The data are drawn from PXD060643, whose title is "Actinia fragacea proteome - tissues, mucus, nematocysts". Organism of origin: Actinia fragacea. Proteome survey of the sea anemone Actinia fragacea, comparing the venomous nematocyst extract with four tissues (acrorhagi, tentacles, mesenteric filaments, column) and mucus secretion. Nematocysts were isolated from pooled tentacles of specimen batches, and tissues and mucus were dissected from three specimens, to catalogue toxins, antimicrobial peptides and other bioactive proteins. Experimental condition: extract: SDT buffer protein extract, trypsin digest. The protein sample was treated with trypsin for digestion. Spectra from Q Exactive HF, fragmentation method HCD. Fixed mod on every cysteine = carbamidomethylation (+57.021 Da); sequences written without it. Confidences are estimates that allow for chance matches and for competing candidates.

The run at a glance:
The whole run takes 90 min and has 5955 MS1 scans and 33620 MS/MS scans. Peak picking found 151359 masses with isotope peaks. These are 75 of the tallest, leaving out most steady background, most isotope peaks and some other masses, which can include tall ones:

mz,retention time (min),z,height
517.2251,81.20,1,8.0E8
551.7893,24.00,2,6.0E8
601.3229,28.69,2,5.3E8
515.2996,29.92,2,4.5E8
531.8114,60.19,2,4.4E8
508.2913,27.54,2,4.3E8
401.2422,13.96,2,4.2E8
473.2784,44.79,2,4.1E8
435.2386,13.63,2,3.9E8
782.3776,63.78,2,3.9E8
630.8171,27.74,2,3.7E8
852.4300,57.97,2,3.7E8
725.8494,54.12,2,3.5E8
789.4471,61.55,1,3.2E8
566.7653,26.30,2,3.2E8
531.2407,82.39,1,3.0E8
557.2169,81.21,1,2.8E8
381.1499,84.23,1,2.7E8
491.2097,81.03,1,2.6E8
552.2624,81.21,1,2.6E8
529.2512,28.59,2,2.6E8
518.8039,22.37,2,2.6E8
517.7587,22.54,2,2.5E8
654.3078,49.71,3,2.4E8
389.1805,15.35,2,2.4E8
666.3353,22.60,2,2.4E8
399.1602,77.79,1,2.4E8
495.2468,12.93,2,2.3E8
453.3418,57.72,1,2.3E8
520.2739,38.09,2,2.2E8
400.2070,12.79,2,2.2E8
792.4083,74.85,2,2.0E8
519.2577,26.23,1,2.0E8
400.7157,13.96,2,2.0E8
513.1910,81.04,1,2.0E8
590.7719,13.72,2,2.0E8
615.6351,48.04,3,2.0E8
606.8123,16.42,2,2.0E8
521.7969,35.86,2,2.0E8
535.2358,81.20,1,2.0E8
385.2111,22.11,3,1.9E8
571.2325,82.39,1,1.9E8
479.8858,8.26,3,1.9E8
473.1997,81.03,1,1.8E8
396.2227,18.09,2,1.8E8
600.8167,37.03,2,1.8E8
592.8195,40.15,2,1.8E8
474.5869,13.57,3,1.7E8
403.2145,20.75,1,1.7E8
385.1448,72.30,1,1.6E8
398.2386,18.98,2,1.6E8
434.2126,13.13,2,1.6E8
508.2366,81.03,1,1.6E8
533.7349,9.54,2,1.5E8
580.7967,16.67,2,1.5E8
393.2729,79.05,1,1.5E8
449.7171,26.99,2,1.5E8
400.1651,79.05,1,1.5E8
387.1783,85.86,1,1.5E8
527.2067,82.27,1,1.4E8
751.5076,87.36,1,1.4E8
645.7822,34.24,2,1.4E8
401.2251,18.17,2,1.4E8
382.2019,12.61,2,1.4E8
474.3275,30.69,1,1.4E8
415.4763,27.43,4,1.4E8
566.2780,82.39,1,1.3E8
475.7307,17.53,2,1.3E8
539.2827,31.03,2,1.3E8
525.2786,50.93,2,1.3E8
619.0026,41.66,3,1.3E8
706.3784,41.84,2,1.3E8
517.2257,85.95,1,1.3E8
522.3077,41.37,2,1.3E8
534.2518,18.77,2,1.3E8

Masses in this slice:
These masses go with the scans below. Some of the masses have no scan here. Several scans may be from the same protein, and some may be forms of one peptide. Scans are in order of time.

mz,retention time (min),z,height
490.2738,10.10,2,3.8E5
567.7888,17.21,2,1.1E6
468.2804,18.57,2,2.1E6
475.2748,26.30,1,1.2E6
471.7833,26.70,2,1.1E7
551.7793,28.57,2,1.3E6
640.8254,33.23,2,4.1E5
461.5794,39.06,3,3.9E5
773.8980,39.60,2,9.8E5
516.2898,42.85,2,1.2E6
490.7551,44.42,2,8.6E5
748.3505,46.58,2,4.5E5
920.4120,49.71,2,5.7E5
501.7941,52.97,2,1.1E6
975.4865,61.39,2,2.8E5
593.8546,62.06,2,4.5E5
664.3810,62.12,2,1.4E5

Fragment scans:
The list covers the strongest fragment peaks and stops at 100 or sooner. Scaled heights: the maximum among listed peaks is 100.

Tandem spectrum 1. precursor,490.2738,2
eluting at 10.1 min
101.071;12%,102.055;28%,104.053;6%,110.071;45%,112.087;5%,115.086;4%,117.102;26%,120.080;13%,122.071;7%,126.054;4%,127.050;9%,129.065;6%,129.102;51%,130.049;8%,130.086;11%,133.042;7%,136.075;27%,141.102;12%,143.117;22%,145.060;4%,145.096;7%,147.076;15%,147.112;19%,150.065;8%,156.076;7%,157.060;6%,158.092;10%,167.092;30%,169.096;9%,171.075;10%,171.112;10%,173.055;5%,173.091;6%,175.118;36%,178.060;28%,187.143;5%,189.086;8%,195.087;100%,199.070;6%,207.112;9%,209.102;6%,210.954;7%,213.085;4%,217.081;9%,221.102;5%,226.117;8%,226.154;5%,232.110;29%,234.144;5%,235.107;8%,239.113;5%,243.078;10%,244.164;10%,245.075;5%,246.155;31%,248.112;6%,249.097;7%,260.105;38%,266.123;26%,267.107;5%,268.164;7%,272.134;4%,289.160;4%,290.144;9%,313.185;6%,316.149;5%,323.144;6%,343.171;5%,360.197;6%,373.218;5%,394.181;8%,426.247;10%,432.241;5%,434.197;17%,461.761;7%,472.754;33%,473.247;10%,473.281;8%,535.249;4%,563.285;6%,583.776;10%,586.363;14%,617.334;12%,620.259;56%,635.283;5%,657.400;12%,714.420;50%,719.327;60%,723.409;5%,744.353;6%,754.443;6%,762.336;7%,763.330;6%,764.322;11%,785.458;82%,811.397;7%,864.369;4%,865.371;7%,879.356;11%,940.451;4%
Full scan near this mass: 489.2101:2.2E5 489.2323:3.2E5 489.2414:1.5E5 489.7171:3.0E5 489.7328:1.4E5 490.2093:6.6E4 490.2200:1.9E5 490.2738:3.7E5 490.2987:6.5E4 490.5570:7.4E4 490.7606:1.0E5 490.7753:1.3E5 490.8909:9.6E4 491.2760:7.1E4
Possible sequences:
1) GHAGAIIAGGR	99%
Source protein: Succinate--CoA ligase [ADP/GDP-forming] subunit alpha, mitochondrial (LOC116307395, A0A6P8J9G9, Actinia tenebrosa)
Explained peaks:
* 110.071 = imm. H
* 112.087 = imm. R-NH3
* 158.092 = y1-NH3+
* 167.092 = a2+
* 175.118 = y1+
* 195.087 = b2+
* 248.112 = b3-H2O+
* 266.123 = b3+
* 272.134 = y3-NH3+
* 289.160 = y3+
* 313.185 = AGAI internal
* 323.144 = b4+
* 343.171 = y4-NH3+
* 360.197 = y4+
* 394.181 = b5+
* 461.761 = y10++
* 473.281 = y5+
* 586.363 = y6+
* 657.400 = y7+
* 714.420 = y8+
* 785.458 = y9+

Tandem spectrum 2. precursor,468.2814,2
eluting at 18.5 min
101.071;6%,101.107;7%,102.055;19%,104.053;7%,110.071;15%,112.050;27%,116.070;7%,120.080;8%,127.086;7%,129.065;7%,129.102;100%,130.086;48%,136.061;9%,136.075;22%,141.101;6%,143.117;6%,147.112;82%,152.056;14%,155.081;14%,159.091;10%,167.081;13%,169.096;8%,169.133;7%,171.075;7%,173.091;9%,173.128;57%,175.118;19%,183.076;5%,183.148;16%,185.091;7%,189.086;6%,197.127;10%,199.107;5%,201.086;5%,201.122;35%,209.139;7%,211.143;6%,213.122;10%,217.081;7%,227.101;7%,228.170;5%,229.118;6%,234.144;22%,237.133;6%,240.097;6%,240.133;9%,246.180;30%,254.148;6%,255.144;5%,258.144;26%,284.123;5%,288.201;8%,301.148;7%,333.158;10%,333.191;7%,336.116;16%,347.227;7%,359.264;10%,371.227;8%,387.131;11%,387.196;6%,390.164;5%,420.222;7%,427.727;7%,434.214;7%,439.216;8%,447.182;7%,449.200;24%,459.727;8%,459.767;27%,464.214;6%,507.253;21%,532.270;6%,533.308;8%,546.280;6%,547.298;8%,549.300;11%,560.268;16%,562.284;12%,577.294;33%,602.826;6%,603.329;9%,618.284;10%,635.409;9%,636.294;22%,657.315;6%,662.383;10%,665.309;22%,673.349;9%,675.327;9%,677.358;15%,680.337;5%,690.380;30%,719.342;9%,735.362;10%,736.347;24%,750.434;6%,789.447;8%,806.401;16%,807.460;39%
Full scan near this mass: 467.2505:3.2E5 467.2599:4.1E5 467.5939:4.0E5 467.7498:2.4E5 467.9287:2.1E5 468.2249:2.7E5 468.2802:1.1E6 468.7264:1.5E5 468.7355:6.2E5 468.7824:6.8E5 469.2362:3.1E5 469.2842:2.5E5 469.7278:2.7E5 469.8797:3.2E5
Possible sequences:
1) KGDYIIVK	99%
Source protein: Sorbin and SH3 domain-containing protein 1 homolog isoform X1 (LOC116305057, A0A6P8IXZ5, Actinia tenebrosa)
Explained peaks:
* 101.107 = a1+
* 129.102 = y1-H2O+
* 130.086 = y1-NH3+
* 136.075 = imm. Y
* 147.112 = y1+
* 169.096 = b2-NH3+
* 228.170 = y2-H2O+
* 246.180 = y2+
* 284.123 = b3-NH3+
* 301.148 = b3+
* 336.116 = GDY internal
* 359.264 = y3+
* 447.182 = b4-NH3+
* 449.200 = GDYI internal
* 459.767 = precursor-NH3++
* 464.214 = b4+
* 549.300 = a5+
* 560.268 = b5-NH3+
* 577.294 = b5+
* 635.409 = y5+
* 662.383 = a6+
* 673.349 = b6-NH3+
* 690.380 = b6+
* 750.434 = y6+
* 789.447 = b7+
* 807.460 = y7+

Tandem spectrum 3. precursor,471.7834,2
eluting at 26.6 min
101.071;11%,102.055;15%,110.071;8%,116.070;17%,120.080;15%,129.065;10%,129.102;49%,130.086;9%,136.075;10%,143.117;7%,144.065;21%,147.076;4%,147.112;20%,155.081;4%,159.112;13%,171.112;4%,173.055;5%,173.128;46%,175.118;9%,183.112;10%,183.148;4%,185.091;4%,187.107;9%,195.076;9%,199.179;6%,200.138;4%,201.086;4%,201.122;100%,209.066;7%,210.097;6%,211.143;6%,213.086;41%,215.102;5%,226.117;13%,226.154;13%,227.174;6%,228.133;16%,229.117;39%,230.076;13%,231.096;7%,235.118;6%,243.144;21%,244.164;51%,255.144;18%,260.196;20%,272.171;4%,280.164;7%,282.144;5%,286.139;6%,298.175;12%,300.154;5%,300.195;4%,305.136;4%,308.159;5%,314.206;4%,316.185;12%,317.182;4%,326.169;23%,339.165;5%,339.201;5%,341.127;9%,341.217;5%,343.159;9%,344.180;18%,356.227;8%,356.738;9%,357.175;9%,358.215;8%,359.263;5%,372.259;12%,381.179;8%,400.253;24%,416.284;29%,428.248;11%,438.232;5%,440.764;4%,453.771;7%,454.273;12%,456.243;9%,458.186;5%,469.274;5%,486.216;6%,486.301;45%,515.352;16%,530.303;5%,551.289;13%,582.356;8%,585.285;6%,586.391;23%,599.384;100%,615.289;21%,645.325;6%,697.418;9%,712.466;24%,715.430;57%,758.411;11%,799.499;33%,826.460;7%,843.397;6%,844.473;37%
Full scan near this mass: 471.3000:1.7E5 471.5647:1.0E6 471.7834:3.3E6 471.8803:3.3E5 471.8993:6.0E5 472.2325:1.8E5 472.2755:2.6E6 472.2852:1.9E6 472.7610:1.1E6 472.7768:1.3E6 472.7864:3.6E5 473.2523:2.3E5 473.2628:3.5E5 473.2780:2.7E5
Possible sequences:
1) [+42.0106]-TSLLNKPK	99%
Source protein: Small nuclear ribonucleoprotein Sm D2 (LOC116288406, A0A6P8H6S3, Actinia tenebrosa)
Explained peaks:
* 116.070 = a1+
* 129.102 = y1-H2O+
* 130.086 = y1-NH3+
* 144.065 = b1+
* 147.112 = y1+
* 213.086 = b2-H2O+
* 226.154 = y2-H2O+
* 231.096 = b2+
* 244.164 = y2+
* 300.195 = y5++
* 314.206 = SLL internal
* 316.185 = a3+
* 326.169 = b3-H2O+
* 341.217 = LLN internal
* 344.180 = b3+
* 356.227 = LNK internal
* 356.738 = y6++
* 372.259 = y3+
* 400.253 = y7++
* 428.248 = SLLN internal
* 469.274 = y4-NH3+
* 486.301 = y4+
* 582.356 = y5-NH3+
* 599.384 = y5+
* 712.466 = y6+
* 799.499 = y7+

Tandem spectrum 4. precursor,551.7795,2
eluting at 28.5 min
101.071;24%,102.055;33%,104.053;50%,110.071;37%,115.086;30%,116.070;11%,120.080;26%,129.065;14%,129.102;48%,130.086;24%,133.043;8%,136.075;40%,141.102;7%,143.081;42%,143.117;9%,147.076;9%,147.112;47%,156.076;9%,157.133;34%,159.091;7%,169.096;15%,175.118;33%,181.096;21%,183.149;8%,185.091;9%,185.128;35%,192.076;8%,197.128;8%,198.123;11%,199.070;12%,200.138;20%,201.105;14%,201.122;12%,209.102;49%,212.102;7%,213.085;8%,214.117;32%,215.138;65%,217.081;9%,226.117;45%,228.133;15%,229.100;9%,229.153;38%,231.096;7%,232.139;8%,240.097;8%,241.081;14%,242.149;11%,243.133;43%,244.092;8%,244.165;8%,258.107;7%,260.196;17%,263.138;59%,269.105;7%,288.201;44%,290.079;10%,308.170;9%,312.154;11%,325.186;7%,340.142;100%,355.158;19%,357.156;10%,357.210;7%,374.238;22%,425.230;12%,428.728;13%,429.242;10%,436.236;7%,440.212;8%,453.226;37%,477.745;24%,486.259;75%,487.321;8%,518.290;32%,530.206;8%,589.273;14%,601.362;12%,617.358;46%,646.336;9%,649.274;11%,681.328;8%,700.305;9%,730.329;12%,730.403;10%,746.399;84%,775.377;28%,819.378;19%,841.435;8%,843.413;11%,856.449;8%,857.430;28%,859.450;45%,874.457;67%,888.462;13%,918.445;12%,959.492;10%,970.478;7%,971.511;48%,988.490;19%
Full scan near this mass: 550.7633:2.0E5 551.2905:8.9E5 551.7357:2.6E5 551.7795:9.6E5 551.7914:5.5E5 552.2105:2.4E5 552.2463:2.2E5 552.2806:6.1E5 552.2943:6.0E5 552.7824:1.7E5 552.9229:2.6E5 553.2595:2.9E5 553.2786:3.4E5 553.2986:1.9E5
Possible sequences:
1) MPQEVTEIR	99%
Source protein: Sorbin and SH3 domain-containing protein 1 homolog isoform X1 (LOC116305057, A0A6P8IXZ5, Actinia tenebrosa)
Explained peaks:
* 101.071 = imm. Q
* 102.055 = imm. E
* 104.053 = imm. M
* 175.118 = y1+
* 201.105 = a2+
* 229.100 = b2+
* 288.201 = y2+
* 355.158 = PQE internal
* 357.156 = b3+
* 428.728 = y7-H2O++
* 477.745 = y8-NH3++
* 486.259 = y8++
* 518.290 = y4+
* 617.358 = y5+
* 746.399 = y6+
* 856.449 = y7-H2O+
* 857.430 = y7-NH3+
* 874.457 = y7+
* 971.511 = y8+

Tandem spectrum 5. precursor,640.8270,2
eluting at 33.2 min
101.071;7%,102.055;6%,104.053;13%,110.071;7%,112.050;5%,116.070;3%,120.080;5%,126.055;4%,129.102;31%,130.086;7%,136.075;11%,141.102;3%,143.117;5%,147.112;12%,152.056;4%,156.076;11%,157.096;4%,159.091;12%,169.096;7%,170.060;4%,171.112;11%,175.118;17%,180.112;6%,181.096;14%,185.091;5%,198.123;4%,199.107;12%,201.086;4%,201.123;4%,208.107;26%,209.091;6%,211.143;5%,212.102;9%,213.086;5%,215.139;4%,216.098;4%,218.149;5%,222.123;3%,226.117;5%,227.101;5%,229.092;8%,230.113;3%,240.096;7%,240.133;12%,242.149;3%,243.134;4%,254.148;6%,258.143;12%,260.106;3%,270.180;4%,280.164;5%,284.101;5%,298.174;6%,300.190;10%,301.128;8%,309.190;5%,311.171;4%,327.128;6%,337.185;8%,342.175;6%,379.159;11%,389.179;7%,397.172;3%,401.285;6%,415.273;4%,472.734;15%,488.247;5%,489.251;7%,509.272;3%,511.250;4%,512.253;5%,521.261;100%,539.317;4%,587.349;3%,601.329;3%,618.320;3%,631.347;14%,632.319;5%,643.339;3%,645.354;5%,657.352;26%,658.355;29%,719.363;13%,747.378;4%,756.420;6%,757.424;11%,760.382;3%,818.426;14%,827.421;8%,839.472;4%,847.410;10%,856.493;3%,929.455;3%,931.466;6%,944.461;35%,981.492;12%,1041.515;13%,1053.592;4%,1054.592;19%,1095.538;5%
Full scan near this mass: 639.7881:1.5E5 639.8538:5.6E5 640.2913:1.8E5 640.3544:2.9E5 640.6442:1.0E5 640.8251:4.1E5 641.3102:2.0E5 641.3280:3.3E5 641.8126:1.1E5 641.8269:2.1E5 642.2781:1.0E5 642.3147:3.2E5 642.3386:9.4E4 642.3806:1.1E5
Possible sequences:
1) [-17.0265]-QKPPSDEDLLR	90%
Source protein: Sorbin and SH3 domain-containing protein 1 homolog isoform X1 (LOC116305057, A0A6P8IXZ5, Actinia tenebrosa)
Explained peaks:
* 101.071 = imm. Q
* 102.055 = imm. E
* 175.118 = y1+
* 222.123 = b2-H2O+
* 240.133 = b2+
* 309.190 = a3+
* 337.185 = b3+
* 397.172 = PPSD internal
* 401.285 = y3+
* 472.734 = y8++
* 512.253 = y9-H2O++
* 521.261 = y9++
* 645.354 = y5+
* 760.382 = y6+
* 847.410 = y7+
* 944.461 = y8+
* 1041.515 = y9+

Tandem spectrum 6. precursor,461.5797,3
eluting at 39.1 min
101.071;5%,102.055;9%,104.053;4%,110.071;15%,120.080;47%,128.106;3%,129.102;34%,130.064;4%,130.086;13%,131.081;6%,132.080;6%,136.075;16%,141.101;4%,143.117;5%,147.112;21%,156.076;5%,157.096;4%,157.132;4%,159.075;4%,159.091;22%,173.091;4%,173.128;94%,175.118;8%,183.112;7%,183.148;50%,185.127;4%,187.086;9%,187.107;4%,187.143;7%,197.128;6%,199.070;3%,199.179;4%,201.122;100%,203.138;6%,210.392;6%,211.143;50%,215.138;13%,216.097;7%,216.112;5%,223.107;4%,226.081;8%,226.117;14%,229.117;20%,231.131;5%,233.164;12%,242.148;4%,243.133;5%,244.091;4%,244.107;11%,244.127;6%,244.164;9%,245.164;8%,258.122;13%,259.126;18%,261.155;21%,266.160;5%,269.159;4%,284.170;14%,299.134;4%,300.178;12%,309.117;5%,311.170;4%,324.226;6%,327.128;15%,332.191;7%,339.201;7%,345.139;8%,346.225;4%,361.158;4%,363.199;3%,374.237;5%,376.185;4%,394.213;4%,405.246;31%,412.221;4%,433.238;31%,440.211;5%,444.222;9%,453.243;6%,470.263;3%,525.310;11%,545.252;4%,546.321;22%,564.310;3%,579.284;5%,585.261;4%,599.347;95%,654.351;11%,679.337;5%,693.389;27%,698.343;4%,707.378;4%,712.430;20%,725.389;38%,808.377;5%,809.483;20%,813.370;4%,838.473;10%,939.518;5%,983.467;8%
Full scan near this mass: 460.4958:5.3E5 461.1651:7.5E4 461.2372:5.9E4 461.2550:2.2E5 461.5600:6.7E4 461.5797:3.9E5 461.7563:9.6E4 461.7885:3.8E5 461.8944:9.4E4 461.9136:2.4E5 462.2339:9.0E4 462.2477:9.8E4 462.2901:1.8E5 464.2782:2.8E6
Possible sequences:
1) SIQDLAAFYINK	98%
Source protein: Fatty acid synthase (LOC116299530, A0A6P8IA68, Actinia tenebrosa)
Explained peaks:
* 101.071 = imm. Q
* 120.080 = imm. F
* 129.102 = y1-H2O+
* 130.086 = y1-NH3+
* 131.081 = y2++
* 136.075 = imm. Y
* 147.112 = y1+
* 173.128 = a2+
* 183.112 = b2-H2O+
* 201.122 = b2+
* 244.127 = y2-NH3+
* 261.155 = y2+
* 311.170 = b3-H2O+
* 374.237 = y3+
* 470.263 = y8++
* 939.518 = y8+

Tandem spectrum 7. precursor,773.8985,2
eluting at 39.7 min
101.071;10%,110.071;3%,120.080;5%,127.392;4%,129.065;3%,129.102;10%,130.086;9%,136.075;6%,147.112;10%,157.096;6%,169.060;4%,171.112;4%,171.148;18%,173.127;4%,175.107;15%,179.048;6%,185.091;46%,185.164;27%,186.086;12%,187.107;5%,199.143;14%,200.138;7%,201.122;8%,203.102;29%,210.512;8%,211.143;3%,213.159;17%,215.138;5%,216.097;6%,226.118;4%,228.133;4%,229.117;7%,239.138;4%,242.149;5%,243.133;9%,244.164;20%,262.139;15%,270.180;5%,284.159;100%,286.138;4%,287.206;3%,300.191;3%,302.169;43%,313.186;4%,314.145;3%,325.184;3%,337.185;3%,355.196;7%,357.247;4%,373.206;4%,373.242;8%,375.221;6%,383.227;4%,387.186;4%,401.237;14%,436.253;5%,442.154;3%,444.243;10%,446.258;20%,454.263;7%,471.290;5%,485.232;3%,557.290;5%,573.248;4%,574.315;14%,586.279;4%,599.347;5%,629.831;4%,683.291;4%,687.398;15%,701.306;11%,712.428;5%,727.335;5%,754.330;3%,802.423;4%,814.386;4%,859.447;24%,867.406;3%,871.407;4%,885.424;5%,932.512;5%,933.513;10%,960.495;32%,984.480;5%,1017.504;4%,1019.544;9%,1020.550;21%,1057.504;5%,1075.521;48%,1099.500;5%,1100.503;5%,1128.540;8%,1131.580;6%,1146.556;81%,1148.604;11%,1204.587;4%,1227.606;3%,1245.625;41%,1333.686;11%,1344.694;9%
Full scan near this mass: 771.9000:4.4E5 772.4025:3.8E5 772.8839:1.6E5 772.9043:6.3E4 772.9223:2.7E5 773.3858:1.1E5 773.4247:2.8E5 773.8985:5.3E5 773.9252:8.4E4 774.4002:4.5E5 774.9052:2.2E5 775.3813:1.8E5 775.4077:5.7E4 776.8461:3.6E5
Possible sequences:
1) TTVVADTGDIQAIDK	99%
Source protein: Transaldolase (LOC116300238, A0A6P8IA19, Actinia tenebrosa)
Explained peaks:
* 101.071 = imm. Q
* 129.102 = y1-H2O+
* 130.086 = y1-NH3+
* 147.112 = y1+
* 171.112 = VA internal
* 171.148 = VV-CO internal
* 173.127 = TV-CO internal
* 175.107 = a2+
* 185.091 = b2-H2O+
* 199.143 = VV internal
* 201.122 = TV internal
* 203.102 = b2+
* 229.117 = DI internal
* 242.149 = IQ internal
* 262.139 = y2+
* 270.180 = VVA internal
* 284.159 = b3-H2O+
* 286.138 = VAD internal
* 300.191 = TVV internal
* 302.169 = b3+
* 313.186 = IQA internal
* 373.242 = a4+
* 375.221 = y3+
* 383.227 = b4-H2O+
* 387.186 = VADT internal
* 401.237 = b4+
* 446.258 = y4+
* 454.263 = b5-H2O+
* 557.290 = y5-NH3+
* 574.315 = y5+
* 687.398 = y6+
* 802.423 = y7+
* 859.447 = y8+
* 960.495 = y9+
* 1057.504 = y10-H2O+
* 1075.521 = y10+
* 1128.540 = y11-H2O+
* 1146.556 = y11+
* 1227.606 = y12-H2O+
* 1245.625 = y12+
* 1344.694 = y13+

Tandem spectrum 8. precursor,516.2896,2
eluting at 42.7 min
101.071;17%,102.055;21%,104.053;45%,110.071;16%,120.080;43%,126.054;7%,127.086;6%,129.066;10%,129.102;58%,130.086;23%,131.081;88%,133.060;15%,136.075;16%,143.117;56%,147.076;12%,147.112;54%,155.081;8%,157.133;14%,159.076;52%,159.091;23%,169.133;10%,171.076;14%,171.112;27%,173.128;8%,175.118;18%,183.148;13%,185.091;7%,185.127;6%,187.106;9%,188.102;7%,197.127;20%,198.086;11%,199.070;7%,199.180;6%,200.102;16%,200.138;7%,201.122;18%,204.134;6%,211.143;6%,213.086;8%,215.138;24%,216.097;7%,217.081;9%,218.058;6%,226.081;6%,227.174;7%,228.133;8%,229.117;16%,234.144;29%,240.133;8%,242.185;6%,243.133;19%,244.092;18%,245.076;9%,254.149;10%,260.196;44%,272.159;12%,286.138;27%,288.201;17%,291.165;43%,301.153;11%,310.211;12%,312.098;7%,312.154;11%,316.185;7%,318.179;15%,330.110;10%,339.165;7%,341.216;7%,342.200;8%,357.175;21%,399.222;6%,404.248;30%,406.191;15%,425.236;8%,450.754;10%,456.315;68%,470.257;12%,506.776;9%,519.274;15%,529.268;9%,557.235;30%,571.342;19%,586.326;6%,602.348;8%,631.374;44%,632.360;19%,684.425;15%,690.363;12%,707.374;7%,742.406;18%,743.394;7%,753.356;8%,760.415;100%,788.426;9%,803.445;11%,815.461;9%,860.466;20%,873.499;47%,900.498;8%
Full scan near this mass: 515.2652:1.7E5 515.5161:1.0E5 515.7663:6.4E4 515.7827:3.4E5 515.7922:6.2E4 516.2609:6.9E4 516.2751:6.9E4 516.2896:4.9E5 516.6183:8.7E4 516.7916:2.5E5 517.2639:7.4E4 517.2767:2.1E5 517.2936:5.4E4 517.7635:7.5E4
Possible sequences:
1) SAIENLLGSK	95%
Source protein: Coiled-coil domain-containing protein 63-like (LOC116296549, A0A6P8HYH2, Actinia tenebrosa)
Explained peaks:
* 102.055 = imm. E
* 129.102 = y1-H2O+
* 130.086 = y1-NH3+
* 131.081 = a2+
* 147.112 = y1+
* 159.076 = b2+
* 234.144 = y2+
* 254.149 = b3-H2O+
* 272.159 = b3+
* 291.165 = y3+
* 339.165 = IEN-H2O internal
* 341.216 = NLL internal
* 357.175 = IEN internal
* 404.248 = y4+
* 470.257 = IENL internal
* 631.374 = y6+
* 742.406 = y7-H2O+
* 743.394 = y7-NH3+
* 760.415 = y7+
* 873.499 = y8+

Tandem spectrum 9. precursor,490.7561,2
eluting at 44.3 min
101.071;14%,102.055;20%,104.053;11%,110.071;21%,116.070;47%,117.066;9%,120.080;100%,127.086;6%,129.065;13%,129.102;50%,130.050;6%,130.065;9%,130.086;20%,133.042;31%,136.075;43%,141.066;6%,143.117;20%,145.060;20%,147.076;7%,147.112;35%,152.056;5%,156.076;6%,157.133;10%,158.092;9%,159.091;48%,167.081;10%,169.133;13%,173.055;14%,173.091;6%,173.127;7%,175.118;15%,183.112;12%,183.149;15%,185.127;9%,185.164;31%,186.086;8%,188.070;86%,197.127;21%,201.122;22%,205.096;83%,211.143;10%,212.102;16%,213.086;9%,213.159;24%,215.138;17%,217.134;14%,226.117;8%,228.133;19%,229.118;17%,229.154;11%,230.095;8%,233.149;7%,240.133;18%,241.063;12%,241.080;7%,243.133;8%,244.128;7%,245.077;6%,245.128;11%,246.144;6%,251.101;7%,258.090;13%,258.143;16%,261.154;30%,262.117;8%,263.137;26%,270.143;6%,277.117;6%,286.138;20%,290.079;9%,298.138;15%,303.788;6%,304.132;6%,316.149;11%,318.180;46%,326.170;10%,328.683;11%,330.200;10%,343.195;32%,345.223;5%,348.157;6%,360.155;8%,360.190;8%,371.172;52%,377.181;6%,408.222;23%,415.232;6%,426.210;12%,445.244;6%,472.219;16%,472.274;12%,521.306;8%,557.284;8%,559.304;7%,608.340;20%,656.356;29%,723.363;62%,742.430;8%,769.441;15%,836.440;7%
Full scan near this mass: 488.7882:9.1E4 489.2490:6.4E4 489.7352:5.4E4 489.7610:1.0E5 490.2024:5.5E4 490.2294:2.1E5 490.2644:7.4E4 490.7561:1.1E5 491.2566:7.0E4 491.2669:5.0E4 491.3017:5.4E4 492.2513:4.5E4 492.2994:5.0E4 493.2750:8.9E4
Possible sequences:
1) SGIDSLFNK	99%
Source protein: Coiled-coil domain-containing protein 63-like (LOC116296549, A0A6P8HYH2, Actinia tenebrosa)
Explained peaks:
* 117.066 = a2+
* 120.080 = imm. F
* 129.102 = y1-H2O+
* 130.086 = y1-NH3+
* 145.060 = b2+
* 147.112 = y1+
* 240.133 = b3-H2O+
* 244.128 = y2-NH3+
* 258.143 = b3+
* 261.154 = y2+
* 286.138 = GID internal
* 298.138 = IDS-H2O internal
* 316.149 = IDS internal
* 408.222 = y3+
* 521.306 = y4+
* 608.340 = y5+
* 723.363 = y6+
* 836.440 = y7+

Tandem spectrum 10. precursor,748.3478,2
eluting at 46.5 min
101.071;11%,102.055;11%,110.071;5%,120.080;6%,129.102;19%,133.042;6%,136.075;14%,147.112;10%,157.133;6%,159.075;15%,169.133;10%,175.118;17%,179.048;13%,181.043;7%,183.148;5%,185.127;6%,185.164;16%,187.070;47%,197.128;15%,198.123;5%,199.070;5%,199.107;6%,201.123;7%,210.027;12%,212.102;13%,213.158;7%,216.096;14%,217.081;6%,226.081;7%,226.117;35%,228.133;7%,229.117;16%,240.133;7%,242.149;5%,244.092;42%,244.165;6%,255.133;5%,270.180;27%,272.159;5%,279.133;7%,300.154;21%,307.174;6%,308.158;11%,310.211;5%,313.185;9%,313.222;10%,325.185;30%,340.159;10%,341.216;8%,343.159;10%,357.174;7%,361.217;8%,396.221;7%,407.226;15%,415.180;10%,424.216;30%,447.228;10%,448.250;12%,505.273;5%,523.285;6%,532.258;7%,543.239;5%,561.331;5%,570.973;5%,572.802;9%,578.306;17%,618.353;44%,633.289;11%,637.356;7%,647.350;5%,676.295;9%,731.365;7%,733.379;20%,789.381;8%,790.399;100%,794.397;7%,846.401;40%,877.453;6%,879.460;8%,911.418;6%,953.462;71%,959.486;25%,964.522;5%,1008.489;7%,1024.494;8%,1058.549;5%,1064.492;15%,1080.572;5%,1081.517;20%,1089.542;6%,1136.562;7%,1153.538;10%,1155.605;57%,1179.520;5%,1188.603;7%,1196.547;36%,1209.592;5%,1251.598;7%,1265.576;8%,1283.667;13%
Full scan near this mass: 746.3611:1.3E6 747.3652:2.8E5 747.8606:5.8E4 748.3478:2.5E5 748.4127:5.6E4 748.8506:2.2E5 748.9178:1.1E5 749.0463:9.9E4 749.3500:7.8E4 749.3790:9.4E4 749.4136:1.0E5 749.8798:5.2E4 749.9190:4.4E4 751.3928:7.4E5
Possible sequences:
1) DALDQYGN[+0.9840]GLSSVR	90%
Source protein: 2-amino-3-ketobutyrate coenzyme A ligase, mitochondrial (LOC116306389, A0A6P8J2K4, Actinia tenebrosa)
Explained peaks:
* 101.071 = imm. Q
* 136.075 = imm. Y
* 159.075 = a2+
* 175.118 = y1+
* 187.070 = b2+
* 272.159 = a3+
* 300.154 = b3+
* 343.159 = GN[+0.9840]GL internal
* 357.174 = LDQ internal
* 361.217 = y3+
* 415.180 = b4+
* 448.250 = y4+
* 532.258 = y10-H2O++
* 543.239 = b5+
* 561.331 = y5+
* 618.353 = y6+
* 733.379 = y7+
* 790.399 = y8+
* 953.462 = y9+
* 1064.492 = y10-NH3+
* 1081.517 = y10+
* 1179.520 = y11-NH3+
* 1196.547 = y11+

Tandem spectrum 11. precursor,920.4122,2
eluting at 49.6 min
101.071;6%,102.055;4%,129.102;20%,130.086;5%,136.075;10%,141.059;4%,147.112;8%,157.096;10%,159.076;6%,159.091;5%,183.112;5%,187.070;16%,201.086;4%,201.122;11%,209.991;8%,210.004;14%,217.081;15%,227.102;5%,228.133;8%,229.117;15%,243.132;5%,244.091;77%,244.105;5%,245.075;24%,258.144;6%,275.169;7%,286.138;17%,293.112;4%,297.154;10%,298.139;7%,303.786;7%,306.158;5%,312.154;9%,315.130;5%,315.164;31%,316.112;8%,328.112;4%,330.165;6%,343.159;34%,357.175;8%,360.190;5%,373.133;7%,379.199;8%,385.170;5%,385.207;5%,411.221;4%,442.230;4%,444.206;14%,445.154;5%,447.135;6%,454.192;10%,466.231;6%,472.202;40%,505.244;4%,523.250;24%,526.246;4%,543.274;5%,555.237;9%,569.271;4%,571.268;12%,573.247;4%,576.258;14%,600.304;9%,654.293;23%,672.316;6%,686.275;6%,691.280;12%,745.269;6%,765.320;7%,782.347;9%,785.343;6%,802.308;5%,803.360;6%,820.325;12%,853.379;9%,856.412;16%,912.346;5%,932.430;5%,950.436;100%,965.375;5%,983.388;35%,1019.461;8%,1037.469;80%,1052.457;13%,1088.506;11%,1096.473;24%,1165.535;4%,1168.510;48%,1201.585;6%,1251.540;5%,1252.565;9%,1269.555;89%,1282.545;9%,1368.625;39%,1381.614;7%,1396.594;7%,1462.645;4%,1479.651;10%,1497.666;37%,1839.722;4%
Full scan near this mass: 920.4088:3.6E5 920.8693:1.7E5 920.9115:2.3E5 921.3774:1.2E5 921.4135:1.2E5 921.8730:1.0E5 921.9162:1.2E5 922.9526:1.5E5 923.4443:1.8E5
Possible sequences:
1) DAGVEVTMSPAQMGSTMK	99%
Source protein: Succinate--CoA ligase [ADP/GDP-forming] subunit alpha, mitochondrial (LOC116307395, A0A6P8J9G9, Actinia tenebrosa)
Explained peaks:
* 101.071 = imm. Q
* 102.055 = imm. E
* 129.102 = y1-H2O+
* 130.086 = y1-NH3+
* 147.112 = y1+
* 157.096 = GV internal
* 159.076 = a2+
* 183.112 = VT-H2O internal
* 187.070 = b2+
* 201.122 = VT internal
* 228.133 = AGV internal
* 229.117 = VE internal
* 244.091 = b3+
* 286.138 = GVE internal
* 297.154 = PAQ internal
* 312.154 = EVT-H2O internal
* 315.164 = a4+
* 330.165 = EVT internal
* 343.159 = b4+
* 357.175 = AGVE internal
* 379.199 = y3+
* 385.207 = GVEV internal
* 444.206 = a5+
* 454.192 = b5-H2O+
* 466.231 = y4+
* 472.202 = b5+
* 505.244 = y5-H2O+
* 523.250 = y5+
* 543.274 = a6+
* 571.268 = b6+
* 654.293 = y6+
* 672.316 = b7+
* 765.320 = y7-NH3+
* 782.347 = y7+
* 785.343 = b8-H2O+
* 803.360 = b8+
* 853.379 = y8+
* 932.430 = y9-H2O+
* 950.436 = y9+
* 1019.461 = y10-H2O+
* 1037.469 = y10+
* 1168.510 = y11+
* 1251.540 = y12-H2O+
* 1269.555 = y12+
* 1368.625 = y13+
* 1479.651 = y14-H2O+
* 1497.666 = y14+

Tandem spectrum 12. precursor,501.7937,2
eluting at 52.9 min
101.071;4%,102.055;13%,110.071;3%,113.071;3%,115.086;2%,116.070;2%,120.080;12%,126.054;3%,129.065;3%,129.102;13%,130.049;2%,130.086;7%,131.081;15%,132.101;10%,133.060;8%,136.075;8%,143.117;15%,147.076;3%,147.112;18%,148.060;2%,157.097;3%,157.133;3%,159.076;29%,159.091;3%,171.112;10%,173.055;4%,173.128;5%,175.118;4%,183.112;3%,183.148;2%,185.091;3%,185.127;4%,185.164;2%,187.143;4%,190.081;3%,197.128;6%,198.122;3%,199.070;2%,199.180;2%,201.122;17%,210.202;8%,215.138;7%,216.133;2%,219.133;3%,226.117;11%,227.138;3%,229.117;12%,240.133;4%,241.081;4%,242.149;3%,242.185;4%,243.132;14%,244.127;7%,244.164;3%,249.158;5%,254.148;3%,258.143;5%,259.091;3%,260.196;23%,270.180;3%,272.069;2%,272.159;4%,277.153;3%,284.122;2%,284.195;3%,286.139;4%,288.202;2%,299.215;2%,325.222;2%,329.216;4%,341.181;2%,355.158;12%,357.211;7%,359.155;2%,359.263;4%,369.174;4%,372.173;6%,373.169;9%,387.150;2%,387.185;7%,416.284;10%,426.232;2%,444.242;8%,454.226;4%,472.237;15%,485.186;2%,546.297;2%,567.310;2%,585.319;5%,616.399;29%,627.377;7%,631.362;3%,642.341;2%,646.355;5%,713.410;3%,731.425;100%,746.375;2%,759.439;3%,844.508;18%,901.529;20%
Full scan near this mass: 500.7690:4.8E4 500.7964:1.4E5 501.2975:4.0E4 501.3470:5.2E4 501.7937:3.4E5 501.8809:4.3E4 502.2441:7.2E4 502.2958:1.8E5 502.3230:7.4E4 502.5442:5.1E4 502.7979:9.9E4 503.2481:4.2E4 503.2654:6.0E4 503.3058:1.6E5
Possible sequences:
1) TGIDLSGVLK	99%
Source protein: Flotillin-2a-like (LOC116288931, A0A6P8H8U5, Actinia tenebrosa)
Explained peaks:
* 129.102 = y1-H2O+
* 130.086 = y1-NH3+
* 131.081 = a2+
* 143.117 = GI-CO internal
* 147.112 = y1+
* 157.097 = GV internal
* 159.076 = b2+
* 171.112 = GI internal
* 173.128 = LS-CO internal
* 183.112 = LS-H2O internal
* 201.122 = LS internal
* 226.117 = SGV-H2O internal
* 229.117 = ID internal
* 240.133 = LSG-H2O internal
* 242.185 = y2-H2O+
* 244.127 = SGV internal
* 244.164 = a3+
* 254.148 = b3-H2O+
* 258.143 = LSG internal
* 260.196 = y2+
* 270.180 = GVL internal
* 272.159 = b3+
* 286.139 = GID internal
* 357.211 = y7-H2O++
* 359.263 = y3+
* 369.174 = b4-H2O+
* 373.169 = DLSG internal
* 387.185 = b4+
* 416.284 = y4+
* 616.399 = y6+
* 713.410 = y7-H2O+
* 731.425 = y7+
* 844.508 = y8+
* 901.529 = y9+

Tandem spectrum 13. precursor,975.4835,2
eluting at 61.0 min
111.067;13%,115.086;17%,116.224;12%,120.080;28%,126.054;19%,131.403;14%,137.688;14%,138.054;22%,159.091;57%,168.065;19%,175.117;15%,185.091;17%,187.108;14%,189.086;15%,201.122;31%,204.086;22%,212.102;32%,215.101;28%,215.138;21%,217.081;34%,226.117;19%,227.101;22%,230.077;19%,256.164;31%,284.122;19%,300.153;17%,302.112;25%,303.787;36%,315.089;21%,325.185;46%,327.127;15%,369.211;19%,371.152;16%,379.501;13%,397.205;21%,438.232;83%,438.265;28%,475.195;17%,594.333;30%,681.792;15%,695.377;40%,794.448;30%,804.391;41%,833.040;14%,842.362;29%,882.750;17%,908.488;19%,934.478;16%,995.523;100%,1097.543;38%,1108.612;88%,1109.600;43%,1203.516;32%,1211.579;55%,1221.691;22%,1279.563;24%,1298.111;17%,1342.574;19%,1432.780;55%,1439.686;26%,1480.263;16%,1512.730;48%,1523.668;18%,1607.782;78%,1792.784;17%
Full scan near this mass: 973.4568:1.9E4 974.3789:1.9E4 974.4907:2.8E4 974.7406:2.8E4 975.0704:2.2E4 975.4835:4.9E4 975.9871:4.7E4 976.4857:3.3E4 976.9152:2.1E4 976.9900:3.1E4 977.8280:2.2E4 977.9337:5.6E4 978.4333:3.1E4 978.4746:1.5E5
Possible sequences:
1) SEWDPNIISNVTRPPQP	99%
Source protein: Sorbin and SH3 domain-containing protein 1 homolog isoform X1 (LOC116305057, A0A6P8IXZ5, Actinia tenebrosa)
Explained peaks:
* 159.091 = imm. W
* 189.086 = a2+
* 217.081 = b2+
* 226.117 = y2-H2O+
* 227.101 = y2-NH3+
* 325.185 = PNI internal
* 327.127 = DPN internal
* 438.232 = y4+
* 438.265 = PNII internal
* 594.333 = y5+
* 695.377 = y6+
* 794.448 = y7+
* 842.362 = b7+
* 908.488 = y8+
* 995.523 = y9+
* 1108.612 = y10+
* 1221.691 = y11+
* 1432.780 = y13+
* 1512.730 = b13+

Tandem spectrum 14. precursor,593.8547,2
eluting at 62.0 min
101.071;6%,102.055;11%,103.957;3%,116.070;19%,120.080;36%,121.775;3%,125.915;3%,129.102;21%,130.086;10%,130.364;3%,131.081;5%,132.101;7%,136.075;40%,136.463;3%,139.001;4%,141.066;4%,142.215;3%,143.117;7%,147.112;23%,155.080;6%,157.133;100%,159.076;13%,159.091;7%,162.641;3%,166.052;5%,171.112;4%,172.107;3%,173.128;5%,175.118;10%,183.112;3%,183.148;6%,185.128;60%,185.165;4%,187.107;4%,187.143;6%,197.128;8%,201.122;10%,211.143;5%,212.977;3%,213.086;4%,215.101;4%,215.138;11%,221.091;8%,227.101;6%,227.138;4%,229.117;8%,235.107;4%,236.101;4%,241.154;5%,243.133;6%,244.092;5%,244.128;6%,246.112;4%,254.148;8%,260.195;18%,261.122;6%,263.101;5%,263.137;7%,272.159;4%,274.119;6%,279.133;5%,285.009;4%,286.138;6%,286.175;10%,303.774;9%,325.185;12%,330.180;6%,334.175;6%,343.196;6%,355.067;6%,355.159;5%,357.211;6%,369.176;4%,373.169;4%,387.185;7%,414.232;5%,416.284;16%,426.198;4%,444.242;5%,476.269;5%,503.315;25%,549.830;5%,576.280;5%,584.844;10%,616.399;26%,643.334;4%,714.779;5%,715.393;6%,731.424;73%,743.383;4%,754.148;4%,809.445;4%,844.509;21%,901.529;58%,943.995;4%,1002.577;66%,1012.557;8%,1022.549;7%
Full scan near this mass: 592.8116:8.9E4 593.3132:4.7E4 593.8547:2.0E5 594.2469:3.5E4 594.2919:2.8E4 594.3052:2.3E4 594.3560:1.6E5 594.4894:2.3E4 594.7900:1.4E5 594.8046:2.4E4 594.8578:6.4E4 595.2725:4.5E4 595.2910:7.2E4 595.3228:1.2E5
Against scan 12, the neutral mass is about 184.12 Da heavier. The peaks in common include scan 12's y1+, y2+, y4+, y6+, y7+, y8+ and y9+. Moved by the same mass: scan 12's b2+ to 343.196 (b4+ here).
Possible sequences:
1) ALTGIDLSGVLK	99%
Source protein: Flotillin-2a-like (LOC116288931, A0A6P8H8U5, Actinia tenebrosa)
Explained peaks:
* 129.102 = y1-H2O+
* 130.086 = y1-NH3+
* 131.081 = TG-CO internal
* 141.066 = TG-H2O internal
* 143.117 = GI-CO internal
* 147.112 = y1+
* 157.133 = a2+
* 159.076 = TG internal
* 171.112 = GI internal
* 173.128 = LS-CO internal
* 183.112 = LS-H2O internal
* 185.128 = b2+
* 187.143 = LT-CO internal
* 197.128 = LT-H2O internal
* 201.122 = LS internal
* 215.138 = LT internal
* 229.117 = ID internal
* 244.128 = SGV internal
* 254.148 = LTG-H2O internal
* 260.195 = y2+
* 272.159 = LTG internal
* 286.138 = GID internal
* 286.175 = b3+
* 325.185 = b4-H2O+
* 343.196 = b4+
* 357.211 = y7-H2O++
* 373.169 = DLSG internal
* 387.185 = TGID internal
* 416.284 = y4+
* 503.315 = y5+
* 584.844 = precursor-H2O++
* 616.399 = y6+
* 731.424 = y7+
* 844.509 = y8+
* 901.529 = y9+
* 1002.577 = y10+

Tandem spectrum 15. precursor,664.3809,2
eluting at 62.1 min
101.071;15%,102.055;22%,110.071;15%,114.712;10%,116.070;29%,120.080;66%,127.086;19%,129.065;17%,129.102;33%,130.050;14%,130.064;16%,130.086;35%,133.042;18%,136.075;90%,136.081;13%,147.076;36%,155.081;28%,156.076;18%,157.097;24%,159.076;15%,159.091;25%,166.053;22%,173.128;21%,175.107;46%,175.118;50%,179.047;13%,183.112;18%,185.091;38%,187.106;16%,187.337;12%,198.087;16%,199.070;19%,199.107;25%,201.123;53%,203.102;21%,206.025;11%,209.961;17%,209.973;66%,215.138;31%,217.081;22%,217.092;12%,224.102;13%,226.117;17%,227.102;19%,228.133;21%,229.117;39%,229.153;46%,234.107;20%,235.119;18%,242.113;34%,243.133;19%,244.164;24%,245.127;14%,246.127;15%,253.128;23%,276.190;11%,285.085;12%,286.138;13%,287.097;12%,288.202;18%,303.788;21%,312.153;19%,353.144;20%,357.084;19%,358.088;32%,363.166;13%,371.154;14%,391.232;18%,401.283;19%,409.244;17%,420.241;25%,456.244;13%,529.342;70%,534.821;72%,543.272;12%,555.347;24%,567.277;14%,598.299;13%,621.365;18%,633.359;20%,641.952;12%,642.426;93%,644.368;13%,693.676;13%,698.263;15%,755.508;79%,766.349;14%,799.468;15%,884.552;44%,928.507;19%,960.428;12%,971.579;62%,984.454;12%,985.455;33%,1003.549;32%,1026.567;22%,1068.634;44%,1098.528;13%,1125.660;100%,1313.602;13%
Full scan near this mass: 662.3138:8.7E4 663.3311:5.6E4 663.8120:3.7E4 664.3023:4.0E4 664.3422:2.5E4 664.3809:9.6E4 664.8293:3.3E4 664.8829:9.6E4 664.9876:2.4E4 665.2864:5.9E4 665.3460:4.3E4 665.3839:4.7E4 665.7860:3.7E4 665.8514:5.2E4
Possible sequences:
1) TTGPSELIQILR	99%
Source protein: 2-amino-3-ketobutyrate coenzyme A ligase, mitochondrial (LOC116306389, A0A6P8J2K4, Actinia tenebrosa)
Explained peaks:
* 101.071 = imm. Q
* 102.055 = imm. E
* 175.107 = a2+
* 175.118 = y1+
* 185.091 = b2-H2O+
* 203.102 = b2+
* 242.113 = b3-H2O+
* 288.202 = y2+
* 371.154 = GPSE internal
* 401.283 = y3+
* 529.342 = y4+
* 534.821 = y9++
* 642.426 = y5+
* 755.508 = y6+
* 884.552 = y7+
* 971.579 = y8+
* 1068.634 = y9+
* 1125.660 = y10+

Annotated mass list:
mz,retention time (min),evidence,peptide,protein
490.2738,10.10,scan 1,GHAGAIIAGGR,"Succinate--CoA ligase [ADP/GDP-forming] subunit alpha, mitochondrial (A0A6P8J9G9)"
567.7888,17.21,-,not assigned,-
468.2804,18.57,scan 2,KGDYIIVK,Sorbin and SH3 domain-containing protein 1 homolog isoform X1 (A0A6P8IXZ5)
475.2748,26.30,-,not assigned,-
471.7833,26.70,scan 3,[+42.0106]-TSLLNKPK,Small nuclear ribonucleoprotein Sm D2 (A0A6P8H6S3)
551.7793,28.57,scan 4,MPQEVTEIR,Sorbin and SH3 domain-containing protein 1 homolog isoform X1 (A0A6P8IXZ5)
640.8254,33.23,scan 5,[-17.0265]-QKPPSDEDLLR,Sorbin and SH3 domain-containing protein 1 homolog isoform X1 (A0A6P8IXZ5)
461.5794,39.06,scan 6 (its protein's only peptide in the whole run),SIQDLAAFYINK,Fatty acid synthase (A0A6P8IA68) (rests on one peptide)
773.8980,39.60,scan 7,TTVVADTGDIQAIDK,Transaldolase (A0A6P8IA19)
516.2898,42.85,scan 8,SAIENLLGSK,Coiled-coil domain-containing protein 63-like (A0A6P8HYH2)
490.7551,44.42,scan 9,SGIDSLFNK,Coiled-coil domain-containing protein 63-like (A0A6P8HYH2)
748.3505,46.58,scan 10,DALDQYGN[+0.9840]GLSSVR,"2-amino-3-ketobutyrate coenzyme A ligase, mitochondrial (A0A6P8J2K4)"
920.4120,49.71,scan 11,DAGVEVTMSPAQMGSTMK,"Succinate--CoA ligase [ADP/GDP-forming] subunit alpha, mitochondrial (A0A6P8J9G9)"
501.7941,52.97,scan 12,TGIDLSGVLK,Flotillin-2a-like (A0A6P8H8U5)
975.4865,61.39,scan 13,SEWDPNIISNVTRPPQP,Sorbin and SH3 domain-containing protein 1 homolog isoform X1 (A0A6P8IXZ5)
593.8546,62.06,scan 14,ALTGIDLSGVLK,Flotillin-2a-like (A0A6P8H8U5)
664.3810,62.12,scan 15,TTGPSELIQILR,"2-amino-3-ketobutyrate coenzyme A ligase, mitochondrial (A0A6P8J2K4)"

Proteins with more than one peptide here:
- Scans 1 and 11: 2 peptides of Succinate--CoA ligase [ADP/GDP-forming] subunit alpha, mitochondrial (LOC116307395, A0A6P8J9G9, Actinia tenebrosa). These scans cover residues 282-292 and 304-321 of its 332 residues.
- Scans 2, 4, 5 and 13: 4 peptides of Sorbin and SH3 domain-containing protein 1 homolog isoform X1 (LOC116305057, A0A6P8IXZ5, Actinia tenebrosa). These scans cover residues 156-172, 543-553, 634-641 and 787-795 of its 923 residues.
- Scans 8 and 9: 2 peptides of Coiled-coil domain-containing protein 63-like (LOC116296549, A0A6P8HYH2, Actinia tenebrosa). These scans cover residues 407-415 and 421-430 of its 556 residues.
- Scans 10 and 15: 2 peptides of 2-amino-3-ketobutyrate coenzyme A ligase, mitochondrial (LOC116306389, A0A6P8J2K4, Actinia tenebrosa). These scans cover residues 93-106 and 278-289 of its 424 residues.
- Scans 12 and 14: 2 peptides of Flotillin-2a-like (LOC116288931, A0A6P8H8U5, Actinia tenebrosa). These scans cover residues 408-419 of its 427 residues.